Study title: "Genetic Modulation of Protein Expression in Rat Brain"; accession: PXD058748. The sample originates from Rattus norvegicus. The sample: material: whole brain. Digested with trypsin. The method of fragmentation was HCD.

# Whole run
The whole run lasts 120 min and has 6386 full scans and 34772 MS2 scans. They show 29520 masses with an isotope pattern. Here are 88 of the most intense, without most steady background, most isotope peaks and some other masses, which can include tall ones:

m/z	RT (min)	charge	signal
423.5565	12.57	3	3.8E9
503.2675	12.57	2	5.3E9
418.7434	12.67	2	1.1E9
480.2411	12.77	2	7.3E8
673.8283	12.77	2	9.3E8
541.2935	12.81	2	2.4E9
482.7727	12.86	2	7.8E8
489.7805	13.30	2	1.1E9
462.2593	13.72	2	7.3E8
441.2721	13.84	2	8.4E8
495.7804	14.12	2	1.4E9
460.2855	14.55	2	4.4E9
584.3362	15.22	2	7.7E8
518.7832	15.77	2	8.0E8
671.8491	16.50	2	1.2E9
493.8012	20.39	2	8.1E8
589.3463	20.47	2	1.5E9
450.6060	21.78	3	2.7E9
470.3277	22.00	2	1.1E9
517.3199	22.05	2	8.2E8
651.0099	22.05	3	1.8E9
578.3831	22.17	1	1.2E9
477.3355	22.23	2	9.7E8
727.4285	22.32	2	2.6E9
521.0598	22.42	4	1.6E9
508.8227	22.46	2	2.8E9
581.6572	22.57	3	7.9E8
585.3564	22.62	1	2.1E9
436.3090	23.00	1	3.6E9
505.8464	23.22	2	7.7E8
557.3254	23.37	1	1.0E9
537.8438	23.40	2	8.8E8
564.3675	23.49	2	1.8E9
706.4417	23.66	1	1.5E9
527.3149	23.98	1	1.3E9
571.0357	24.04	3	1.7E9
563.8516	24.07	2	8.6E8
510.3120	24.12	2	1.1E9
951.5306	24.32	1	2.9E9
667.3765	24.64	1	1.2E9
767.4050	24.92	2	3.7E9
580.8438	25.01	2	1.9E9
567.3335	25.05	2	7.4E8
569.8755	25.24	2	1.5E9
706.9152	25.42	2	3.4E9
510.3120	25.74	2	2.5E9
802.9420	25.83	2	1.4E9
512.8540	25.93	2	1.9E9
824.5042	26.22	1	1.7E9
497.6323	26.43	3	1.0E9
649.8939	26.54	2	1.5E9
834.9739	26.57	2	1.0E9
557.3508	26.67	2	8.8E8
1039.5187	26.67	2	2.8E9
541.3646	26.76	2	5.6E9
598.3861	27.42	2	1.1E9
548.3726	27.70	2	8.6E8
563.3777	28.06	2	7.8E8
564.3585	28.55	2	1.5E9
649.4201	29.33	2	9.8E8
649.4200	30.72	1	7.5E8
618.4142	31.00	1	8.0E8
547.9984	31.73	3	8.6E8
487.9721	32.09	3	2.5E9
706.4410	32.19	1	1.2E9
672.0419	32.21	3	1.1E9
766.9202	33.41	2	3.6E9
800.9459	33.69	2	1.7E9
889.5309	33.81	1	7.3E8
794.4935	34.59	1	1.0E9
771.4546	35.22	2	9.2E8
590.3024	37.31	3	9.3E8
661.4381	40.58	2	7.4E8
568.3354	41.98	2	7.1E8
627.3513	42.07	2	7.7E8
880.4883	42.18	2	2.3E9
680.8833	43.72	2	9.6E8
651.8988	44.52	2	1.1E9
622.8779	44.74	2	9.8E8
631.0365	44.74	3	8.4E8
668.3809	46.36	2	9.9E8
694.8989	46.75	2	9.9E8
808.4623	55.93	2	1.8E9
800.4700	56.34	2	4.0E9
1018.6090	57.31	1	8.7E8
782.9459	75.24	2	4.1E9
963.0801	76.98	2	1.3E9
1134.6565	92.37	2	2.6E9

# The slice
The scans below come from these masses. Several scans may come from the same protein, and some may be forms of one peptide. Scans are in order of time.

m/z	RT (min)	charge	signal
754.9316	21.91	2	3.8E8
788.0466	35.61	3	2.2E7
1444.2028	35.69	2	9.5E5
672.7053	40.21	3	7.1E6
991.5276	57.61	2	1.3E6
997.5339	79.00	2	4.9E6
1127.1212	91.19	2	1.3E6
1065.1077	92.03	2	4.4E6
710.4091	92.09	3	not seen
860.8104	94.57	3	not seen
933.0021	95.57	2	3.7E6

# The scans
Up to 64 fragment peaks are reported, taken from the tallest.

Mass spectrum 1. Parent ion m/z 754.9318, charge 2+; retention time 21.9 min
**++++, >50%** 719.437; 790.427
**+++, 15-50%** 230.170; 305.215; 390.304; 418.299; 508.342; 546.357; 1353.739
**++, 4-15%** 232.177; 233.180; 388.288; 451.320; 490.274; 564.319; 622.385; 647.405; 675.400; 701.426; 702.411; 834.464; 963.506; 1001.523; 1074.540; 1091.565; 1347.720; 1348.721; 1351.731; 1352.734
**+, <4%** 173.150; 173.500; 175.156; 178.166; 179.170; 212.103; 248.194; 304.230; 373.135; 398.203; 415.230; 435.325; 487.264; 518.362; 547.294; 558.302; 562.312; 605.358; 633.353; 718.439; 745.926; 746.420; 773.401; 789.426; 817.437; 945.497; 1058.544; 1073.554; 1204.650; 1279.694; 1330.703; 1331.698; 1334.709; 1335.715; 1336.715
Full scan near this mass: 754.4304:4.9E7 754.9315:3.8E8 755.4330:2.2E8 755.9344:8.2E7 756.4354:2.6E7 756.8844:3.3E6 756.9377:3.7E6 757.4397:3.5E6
First choice: [TMTpro]-IQEDPNGK[TMTpro]
Reliability: 0.99
Alternative assignments: none found
Source protein: Cell adhesion molecule 3 (Cadm3, Q1WIM3)
Fragment matches: y1 (451.320), y2 (508.342), y3 (622.385), y4 (719.437), y5 (834.464), y6 (963.506), y7 (1091.565), b1 (418.299), b2 (546.357), b3 (675.400), b4 (790.427), b6 (1001.523), b7 (1058.544), y3-NH3 (605.358), y4-H2O (701.426), y4-NH3 (702.411), y5-NH3 (817.437), y6-H2O (945.497), y7-H2O (1073.554), y7-NH3 (1074.540), b4-NH3 (773.401), a1 (390.304), a2 (518.362), a3 (647.405), precursor-H2O^2 (745.926), precursor-NH3^2 (746.420), PN internal (212.103), QED internal (373.135), tag ion (305.215)

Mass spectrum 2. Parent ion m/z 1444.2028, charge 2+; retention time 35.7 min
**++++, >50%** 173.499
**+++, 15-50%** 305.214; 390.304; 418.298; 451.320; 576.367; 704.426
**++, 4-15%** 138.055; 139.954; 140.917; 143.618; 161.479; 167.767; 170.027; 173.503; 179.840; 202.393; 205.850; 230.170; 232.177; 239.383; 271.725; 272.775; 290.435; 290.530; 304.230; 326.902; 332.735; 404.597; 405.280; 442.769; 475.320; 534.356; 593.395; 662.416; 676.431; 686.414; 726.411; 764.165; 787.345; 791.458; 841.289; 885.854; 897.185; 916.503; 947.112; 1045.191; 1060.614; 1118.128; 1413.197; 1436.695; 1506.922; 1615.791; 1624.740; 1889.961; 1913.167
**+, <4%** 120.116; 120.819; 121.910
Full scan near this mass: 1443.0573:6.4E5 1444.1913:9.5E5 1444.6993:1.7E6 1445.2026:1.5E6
First choice: [TMTpro]-LGTQPDSGSSTYQENYEQM[Oxidation]K[TMTpro]
Reliability: 0.90
Alternative assignments: none found
Source protein: Methylcrotonoyl-CoA carboxylase beta chain, mitochondrial (Mccc2, Q5XIT9)
Fragment matches: y1 (451.320), y3 (726.411), b1 (418.298), b2 (475.320), b3 (576.367), b4 (704.426), b6 (916.503), y2-CH4SO (534.356), y3-CH4SO (662.416), y4-CH4SO (791.458), b4-H2O (686.414), a1 (390.304), a4 (676.431), tag ion (305.214)

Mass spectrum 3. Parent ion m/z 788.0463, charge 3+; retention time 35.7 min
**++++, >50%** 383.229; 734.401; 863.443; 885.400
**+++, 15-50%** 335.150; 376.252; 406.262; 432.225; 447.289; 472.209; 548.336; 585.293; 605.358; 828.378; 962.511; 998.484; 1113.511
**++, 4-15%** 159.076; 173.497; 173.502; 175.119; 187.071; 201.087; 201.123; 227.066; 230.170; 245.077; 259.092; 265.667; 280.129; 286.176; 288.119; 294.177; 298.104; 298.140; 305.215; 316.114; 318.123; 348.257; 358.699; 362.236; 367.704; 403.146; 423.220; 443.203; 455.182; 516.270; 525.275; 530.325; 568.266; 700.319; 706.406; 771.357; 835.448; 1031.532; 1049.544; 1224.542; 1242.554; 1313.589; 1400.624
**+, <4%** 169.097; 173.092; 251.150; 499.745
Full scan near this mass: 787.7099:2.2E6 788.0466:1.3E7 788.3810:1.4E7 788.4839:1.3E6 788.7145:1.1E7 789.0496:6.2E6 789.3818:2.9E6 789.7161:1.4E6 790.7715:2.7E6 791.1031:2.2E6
First choice: [TMTpro]-AATGEEVSAEDLGGADLHC[Carbamidomethyl]R
Reliability: 0.99
Alternative assignments: none found
Source protein: Methylcrotonoyl-CoA carboxylase beta chain, mitochondrial (Mccc2, Q5XIT9)
Fragment matches: y1 (175.119), y2 (335.150), y3 (472.209), y4 (585.293), y5 (700.319), y6 (771.357), y7 (828.378), y8 (885.400), y8^2 (443.203), y9 (998.484), y9^2 (499.745), y10 (1113.511), y11 (1242.554), y12 (1313.589), y13 (1400.624), b1 (376.252), b2 (447.289), b3 (548.336), b4 (605.358), b5 (734.401), b6 (863.443), b7 (962.511), b8 (1049.544), y2-NH3 (318.123), y3-NH3 (455.182), y4-NH3 (568.266), y11-H2O (1224.542), b3-H2O (530.325), b8-H2O (1031.532), a1 (348.257), a5 (706.406), a6 (835.448), TG internal (159.076), AT internal (173.092), GE internal (187.071), AE internal (201.087), ED-H2O internal (227.066), ED internal (245.077), LH internal (251.150), EE internal (259.092), TGE internal (288.119), GEE-H2O internal (298.104), GEE internal (316.114), SAED internal (403.146), tag ion (305.215)

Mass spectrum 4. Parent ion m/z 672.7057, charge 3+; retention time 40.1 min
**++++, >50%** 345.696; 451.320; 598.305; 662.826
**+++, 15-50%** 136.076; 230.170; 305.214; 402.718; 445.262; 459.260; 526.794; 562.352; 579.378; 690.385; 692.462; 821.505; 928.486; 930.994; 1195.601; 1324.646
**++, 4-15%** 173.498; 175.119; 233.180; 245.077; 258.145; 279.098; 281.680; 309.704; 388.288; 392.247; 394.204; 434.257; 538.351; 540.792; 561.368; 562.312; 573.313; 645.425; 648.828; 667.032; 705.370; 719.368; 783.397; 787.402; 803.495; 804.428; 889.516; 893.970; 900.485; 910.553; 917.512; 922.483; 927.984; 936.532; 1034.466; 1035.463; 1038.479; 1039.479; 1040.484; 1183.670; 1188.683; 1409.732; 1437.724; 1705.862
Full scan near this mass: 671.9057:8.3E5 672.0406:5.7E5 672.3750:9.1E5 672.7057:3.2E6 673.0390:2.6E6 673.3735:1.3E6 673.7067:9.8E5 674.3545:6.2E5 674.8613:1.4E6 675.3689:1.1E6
First choice: [TMTpro]-RNDNIYDELQK[TMTpro]
Reliability: 0.99
Alternative assignments: none found
Source protein: Bis(5'-adenosyl)-triphosphatase (Fhit, Q9JIX3)
Fragment matches: y1 (451.320), y2 (579.378), y3 (692.462), y4 (821.505), y5 (936.532), b3 (690.385), b3^2 (345.696), b4 (804.428), b4^2 (402.718), b5 (917.512), b5^2 (459.260), b6^2 (540.792), b7 (1195.601), b7^2 (598.305), b8 (1324.646), b8^2 (662.826), b9 (1437.724), b9^2 (719.368), b10^2 (783.397), y2-H2O (561.368), y2-NH3 (562.352), y2-NH3^2 (281.680), y4-H2O (803.495), b4-NH3 (787.402), b4-NH3^2 (394.204), b5-NH3 (900.485), a5 (889.516), a9 (1409.732), precursor-NH3^3 (667.032), DE internal (245.077), YD internal (279.098), immonium Y (136.076), tag ion (305.214)

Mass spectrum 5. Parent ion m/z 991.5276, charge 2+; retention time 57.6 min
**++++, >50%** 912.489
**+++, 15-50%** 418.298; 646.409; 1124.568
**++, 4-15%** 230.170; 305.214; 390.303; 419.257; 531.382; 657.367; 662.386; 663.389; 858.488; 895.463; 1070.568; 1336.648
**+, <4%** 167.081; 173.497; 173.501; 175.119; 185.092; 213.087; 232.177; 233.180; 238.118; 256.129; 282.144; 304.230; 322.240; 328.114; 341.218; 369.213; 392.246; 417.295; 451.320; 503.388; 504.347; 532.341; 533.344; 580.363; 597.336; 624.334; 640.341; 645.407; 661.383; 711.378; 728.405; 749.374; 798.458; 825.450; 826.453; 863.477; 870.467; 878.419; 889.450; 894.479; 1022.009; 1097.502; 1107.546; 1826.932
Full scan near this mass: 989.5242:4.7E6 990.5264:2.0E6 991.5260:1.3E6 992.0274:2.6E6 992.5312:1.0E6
First choice: [TMTpro]-LLDPDPDPSAPSALNR
Reliability: 0.99
Alternative assignments: none found
Source protein: NAC alpha domain containing (Nacad, A0ABK0L8A8)
Fragment matches: y1 (175.119), y6 (657.367), y7 (728.405), y9 (912.489), y11 (1124.568), y13 (1336.648), b1 (418.298), b2 (531.382), b3 (646.409), b5 (858.488), b7 (1070.568), y6-NH3 (640.341), y7-NH3 (711.378), y9-H2O (894.479), y9-NH3 (895.463), y11-NH3 (1107.546), a1 (390.303), a2 (503.388), PS-H2O internal (167.081), PS internal (185.092), DP internal (213.087), PSA-H2O internal (238.118), PSA internal (256.129), DPD internal (328.114), PSAL internal (369.213), tag ion (305.214)

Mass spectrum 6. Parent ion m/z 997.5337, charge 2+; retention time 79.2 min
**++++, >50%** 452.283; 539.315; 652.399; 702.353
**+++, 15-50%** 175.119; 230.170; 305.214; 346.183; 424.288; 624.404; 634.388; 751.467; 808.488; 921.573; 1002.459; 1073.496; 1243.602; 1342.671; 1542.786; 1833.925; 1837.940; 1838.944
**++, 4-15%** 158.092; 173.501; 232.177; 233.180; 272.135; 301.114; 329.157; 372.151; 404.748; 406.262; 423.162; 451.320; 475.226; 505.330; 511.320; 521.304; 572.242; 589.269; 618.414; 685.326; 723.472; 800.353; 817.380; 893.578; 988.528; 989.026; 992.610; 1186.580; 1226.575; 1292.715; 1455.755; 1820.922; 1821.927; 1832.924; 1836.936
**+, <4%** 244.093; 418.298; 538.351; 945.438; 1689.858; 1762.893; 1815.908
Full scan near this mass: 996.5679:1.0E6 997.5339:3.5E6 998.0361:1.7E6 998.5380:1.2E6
First choice: [TMTpro]-FSLVGIAGQDLNEGNR
Reliability: 0.99
Alternative assignments: none found
Source protein: Lymphocyte cytosolic protein 1 (Lcp1, A0A8I6G984)
Fragment matches: y1 (175.119), y3 (346.183), y4 (475.226), y5 (589.269), y6 (702.353), y7 (817.380), y8 (945.438), y9 (1002.459), y10 (1073.496), y11 (1186.580), y12 (1243.602), y13 (1342.671), y14 (1455.755), y15 (1542.786), b1 (452.283), b2 (539.315), b3 (652.399), b4 (751.467), b5 (808.488), b6 (921.573), b7 (992.610), b10 (1292.715), y1-NH3 (158.092), y2-NH3 (272.135), y3-NH3 (329.157), y5-NH3 (572.242), y6-NH3 (685.326), y7-NH3 (800.353), y12-NH3 (1226.575), b2-H2O (521.304), b3-H2O (634.388), a1 (424.288), a2 (511.320), a3 (624.404), a4 (723.472), a6 (893.578), precursor-H2O^2 (988.528), precursor-NH3^2 (989.026), QD internal (244.093), GQD internal (301.114), AGQD internal (372.151), tag ion (305.214)

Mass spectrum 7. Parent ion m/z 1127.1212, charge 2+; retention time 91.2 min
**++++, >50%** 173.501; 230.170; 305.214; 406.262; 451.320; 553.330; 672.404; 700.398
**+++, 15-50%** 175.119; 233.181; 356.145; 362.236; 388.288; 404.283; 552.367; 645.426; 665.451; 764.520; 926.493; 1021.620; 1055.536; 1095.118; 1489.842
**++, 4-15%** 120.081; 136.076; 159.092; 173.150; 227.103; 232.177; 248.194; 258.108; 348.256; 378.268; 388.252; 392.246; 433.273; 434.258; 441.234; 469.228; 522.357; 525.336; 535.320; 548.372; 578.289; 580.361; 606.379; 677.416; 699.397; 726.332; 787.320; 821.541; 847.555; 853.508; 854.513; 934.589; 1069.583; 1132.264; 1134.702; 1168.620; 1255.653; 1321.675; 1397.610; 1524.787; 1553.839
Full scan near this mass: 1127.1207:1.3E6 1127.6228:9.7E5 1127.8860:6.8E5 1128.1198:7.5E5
First choice: [TMTpro]-TFFPEEISSM[Oxidation]VLTK[TMTpro]
Reliability: 0.99
Alternative assignments: none found
Source protein: Heat shock-related 70 kDa protein 2 (Hspa2, P14659)
Fragment matches: y1 (451.320), y2 (552.367), y3 (665.451), y4 (764.520), y11 (1553.839), b1 (406.262), b2 (553.330), b3 (700.398), b5 (926.493), b6 (1055.536), b7 (1168.620), b8 (1255.653), y5-CH4SO (847.555), y6-CH4SO (934.589), y7-CH4SO (1021.620), y8-CH4SO (1134.702), y11-CH4SO (1489.842), b2-H2O (535.320), b11-CH4SO (1524.787), a1 (378.268), a2 (525.336), a3 (672.404), precursor-CH4SO^2 (1095.118), PE internal (227.103), PEE internal (356.145), PEEI internal (469.228), immonium F (120.081), tag ion (305.214)

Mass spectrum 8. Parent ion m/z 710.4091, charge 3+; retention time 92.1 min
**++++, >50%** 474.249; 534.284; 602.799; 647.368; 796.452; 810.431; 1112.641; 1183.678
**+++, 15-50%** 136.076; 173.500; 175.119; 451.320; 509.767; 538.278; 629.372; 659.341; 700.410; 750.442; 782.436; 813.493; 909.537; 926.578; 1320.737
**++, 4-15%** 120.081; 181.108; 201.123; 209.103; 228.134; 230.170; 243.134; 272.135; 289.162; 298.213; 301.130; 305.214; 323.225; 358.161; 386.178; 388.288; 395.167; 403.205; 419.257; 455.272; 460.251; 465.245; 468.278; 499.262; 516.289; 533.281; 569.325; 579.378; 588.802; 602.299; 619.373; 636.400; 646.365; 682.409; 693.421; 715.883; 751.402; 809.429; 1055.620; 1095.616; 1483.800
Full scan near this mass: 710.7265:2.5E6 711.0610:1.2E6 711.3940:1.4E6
First choice: [TMTpro]-YTLNILEDIGGGQK[TMTpro]
Reliability: 0.99
Alternative assignments: none found
Source protein: Lymphocyte cytosolic protein 1 (Lcp1, A0A8I6G984)
Fragment matches: y1 (451.320), y2 (579.378), y3 (636.400), y4 (693.421), y5 (750.442), b1 (468.278), b2 (569.325), b3 (682.409), b4 (796.452), b5 (909.537), y3-NH3 (619.373), IGG internal (228.134), LED internal (358.161), immonium Y (136.076), tag ion (305.214)
Likely also present: [TMTpro]-NDLYHAGELLALLNNR, 3+, precursor 710.73. Ions: y1 (175.119), y2 (289.162), y3 (403.205), y4 (516.289), b2 (534.284), y5 (629.372), b3 (647.368), y6 (700.410), b4 (810.431), y7 (813.493), y8 (926.578), y9 (1055.620), y10 (1112.641), y11 (1183.678), y12 (1320.737), y13 (1483.800)

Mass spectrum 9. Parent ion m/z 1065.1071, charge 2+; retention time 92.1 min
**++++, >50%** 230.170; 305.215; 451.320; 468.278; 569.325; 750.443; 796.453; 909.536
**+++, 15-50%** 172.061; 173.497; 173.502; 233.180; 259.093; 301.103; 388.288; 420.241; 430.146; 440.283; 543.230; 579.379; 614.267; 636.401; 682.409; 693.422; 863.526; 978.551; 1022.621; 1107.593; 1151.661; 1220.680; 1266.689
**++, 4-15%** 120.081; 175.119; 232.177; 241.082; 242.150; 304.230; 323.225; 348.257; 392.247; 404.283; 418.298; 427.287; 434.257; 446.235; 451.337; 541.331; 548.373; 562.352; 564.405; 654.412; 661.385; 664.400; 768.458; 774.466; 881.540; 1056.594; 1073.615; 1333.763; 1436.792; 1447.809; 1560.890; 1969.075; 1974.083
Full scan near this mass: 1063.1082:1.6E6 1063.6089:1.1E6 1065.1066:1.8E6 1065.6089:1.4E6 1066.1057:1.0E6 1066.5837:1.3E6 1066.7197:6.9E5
The same neutral mass as scan 8, at another charge and at about the same time. Shared peaks include scan 8's b3, b4, b5, y1, y2, y3, y4 and y5.
First choice: [TMTpro]-YTLNILEDIGGGQK[TMTpro]
Reliability: 0.99
Alternative assignments: none found
Source protein: Lymphocyte cytosolic protein 1 (Lcp1, A0A8I6G984)
Fragment matches: y1 (451.320), y2 (579.379), y3 (636.401), y4 (693.422), y5 (750.443), y6 (863.526), y7 (978.551), y8 (1107.593), y9 (1220.680), y10 (1333.763), y11 (1447.809), y12 (1560.890), b1 (468.278), b2 (569.325), b3 (682.409), b4 (796.453), b5 (909.536), b6 (1022.621), b7 (1151.661), b8 (1266.689), b10 (1436.792), y2-NH3 (562.352), b3-H2O (664.400), a1 (440.283), a2 (541.331), a3 (654.412), a4 (768.458), a5 (881.540), precursor-NH3^2 (1056.594), tag ion (305.215)

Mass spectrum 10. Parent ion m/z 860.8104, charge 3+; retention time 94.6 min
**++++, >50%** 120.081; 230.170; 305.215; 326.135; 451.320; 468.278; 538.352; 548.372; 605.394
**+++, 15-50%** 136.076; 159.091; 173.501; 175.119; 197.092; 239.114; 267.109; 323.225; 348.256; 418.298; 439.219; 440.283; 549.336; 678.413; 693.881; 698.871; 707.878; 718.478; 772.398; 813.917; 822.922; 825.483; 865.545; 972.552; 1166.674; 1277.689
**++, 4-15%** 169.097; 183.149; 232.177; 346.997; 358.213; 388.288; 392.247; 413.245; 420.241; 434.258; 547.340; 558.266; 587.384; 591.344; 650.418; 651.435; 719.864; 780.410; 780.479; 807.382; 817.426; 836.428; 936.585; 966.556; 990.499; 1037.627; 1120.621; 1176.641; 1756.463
First choice: [TMTpro]-YPIFFFGTHETAFLGPK[TMTpro]
Reliability: 0.99
Alternative assignments: none found
Source protein: Hepatoma-derived growth factor-related protein 3 (Hdgfl3, Q923W4) (or a close relative)
Fragment matches: y1 (451.320), y2 (548.372), y3 (605.394), y4 (718.478), y5 (865.545), y6 (936.585), y7 (1037.627), y8 (1166.674), b1 (468.278), b3 (678.413), b4 (825.483), b5 (972.552), b7 (1176.641), b8 (1277.689), b9^2 (707.878), b10^2 (772.398), b11^2 (822.922), y3-H2O (587.384), b9-H2O^2 (698.871), b11-H2O^2 (813.917), a1 (440.283), a3 (650.418), TH internal (239.114), HE internal (267.109), PIF internal (358.213), immonium F (120.081), immonium Y (136.076), tag ion (305.215)

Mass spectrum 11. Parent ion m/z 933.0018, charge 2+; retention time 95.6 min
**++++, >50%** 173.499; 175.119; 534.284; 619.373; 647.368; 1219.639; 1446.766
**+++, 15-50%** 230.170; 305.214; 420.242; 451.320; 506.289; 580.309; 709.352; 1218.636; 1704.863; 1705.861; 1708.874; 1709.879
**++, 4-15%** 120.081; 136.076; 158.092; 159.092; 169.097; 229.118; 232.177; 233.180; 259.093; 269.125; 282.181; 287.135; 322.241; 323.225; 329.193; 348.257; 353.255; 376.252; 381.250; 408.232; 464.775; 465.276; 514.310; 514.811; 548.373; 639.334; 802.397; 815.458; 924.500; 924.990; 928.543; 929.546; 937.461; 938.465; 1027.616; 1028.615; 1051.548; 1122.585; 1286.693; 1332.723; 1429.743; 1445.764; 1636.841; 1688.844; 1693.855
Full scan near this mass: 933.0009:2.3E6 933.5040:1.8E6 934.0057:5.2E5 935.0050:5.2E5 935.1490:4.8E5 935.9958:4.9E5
First choice: [TMTpro]-DNIPALVEEYLER
Reliability: 0.99
Alternative assignments: none found
Source protein: Activating signal cointegrator 1 complex subunit 2 (Ascc2, A0A8I6ANY1)
Fragment matches: y1 (175.119), y4 (580.309), y5 (709.352), y7 (937.461), y10 (1218.636), y12 (1445.764), b1 (420.242), b2 (534.284), b3 (647.368), b5 (815.458), b6 (928.543), b7 (1027.616), y1-NH3 (158.092), y2-NH3 (287.135), a2 (506.289), a3 (619.373), PA internal (169.097), VE internal (229.118), EE internal (259.093), IPA internal (282.181), PALV internal (381.250), PALVEE internal (639.334), immonium Y (136.076), tag ion (305.214), y7 13C (938.465), b7 13C (1028.615)

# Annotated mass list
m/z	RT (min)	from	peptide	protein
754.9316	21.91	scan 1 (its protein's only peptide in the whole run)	[TMTpro]-IQEDPNGK[TMTpro]	Cadm3 (rests on one peptide)
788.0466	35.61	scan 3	[TMTpro]-AATGEEVSAEDLGGADLHC[Carbamidomethyl]R	Mccc2
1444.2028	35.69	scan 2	[TMTpro]-LGTQPDSGSSTYQENYEQM[Oxidation]K[TMTpro]	Mccc2
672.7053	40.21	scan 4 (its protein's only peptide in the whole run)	[TMTpro]-RNDNIYDELQK[TMTpro]	Fhit (rests on one peptide)
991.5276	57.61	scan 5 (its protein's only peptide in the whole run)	[TMTpro]-LLDPDPDPSAPSALNR	Nacad (rests on one peptide)
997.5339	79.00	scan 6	[TMTpro]-FSLVGIAGQDLNEGNR	Lcp1
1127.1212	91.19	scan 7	[TMTpro]-TFFPEEISSM[Oxidation]VLTK[TMTpro]	Hspa2
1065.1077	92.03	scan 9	[TMTpro]-YTLNILEDIGGGQK[TMTpro]	Lcp1
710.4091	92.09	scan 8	[TMTpro]-YTLNILEDIGGGQK[TMTpro]	Lcp1
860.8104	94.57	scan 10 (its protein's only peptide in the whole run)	[TMTpro]-YPIFFFGTHETAFLGPK[TMTpro]	Hdgfl3 (or a close relative) (rests on one peptide)
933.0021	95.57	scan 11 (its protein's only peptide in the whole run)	[TMTpro]-DNIPALVEEYLER	Ascc2 (rests on one peptide)

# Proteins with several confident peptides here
- Scans 2 and 3: 2 peptides of Methylcrotonoyl-CoA carboxylase beta chain, mitochondrial (Mccc2, Q5XIT9). These scans cover residues 31-50 and 249-268 of its 563 residues.
- Scans 6, 8 and 9: 2 peptides of Lymphocyte cytosolic protein 1 (Lcp1, A0A8I6G984). These scans cover residues 565-580 and 594-607 of its 719 residues.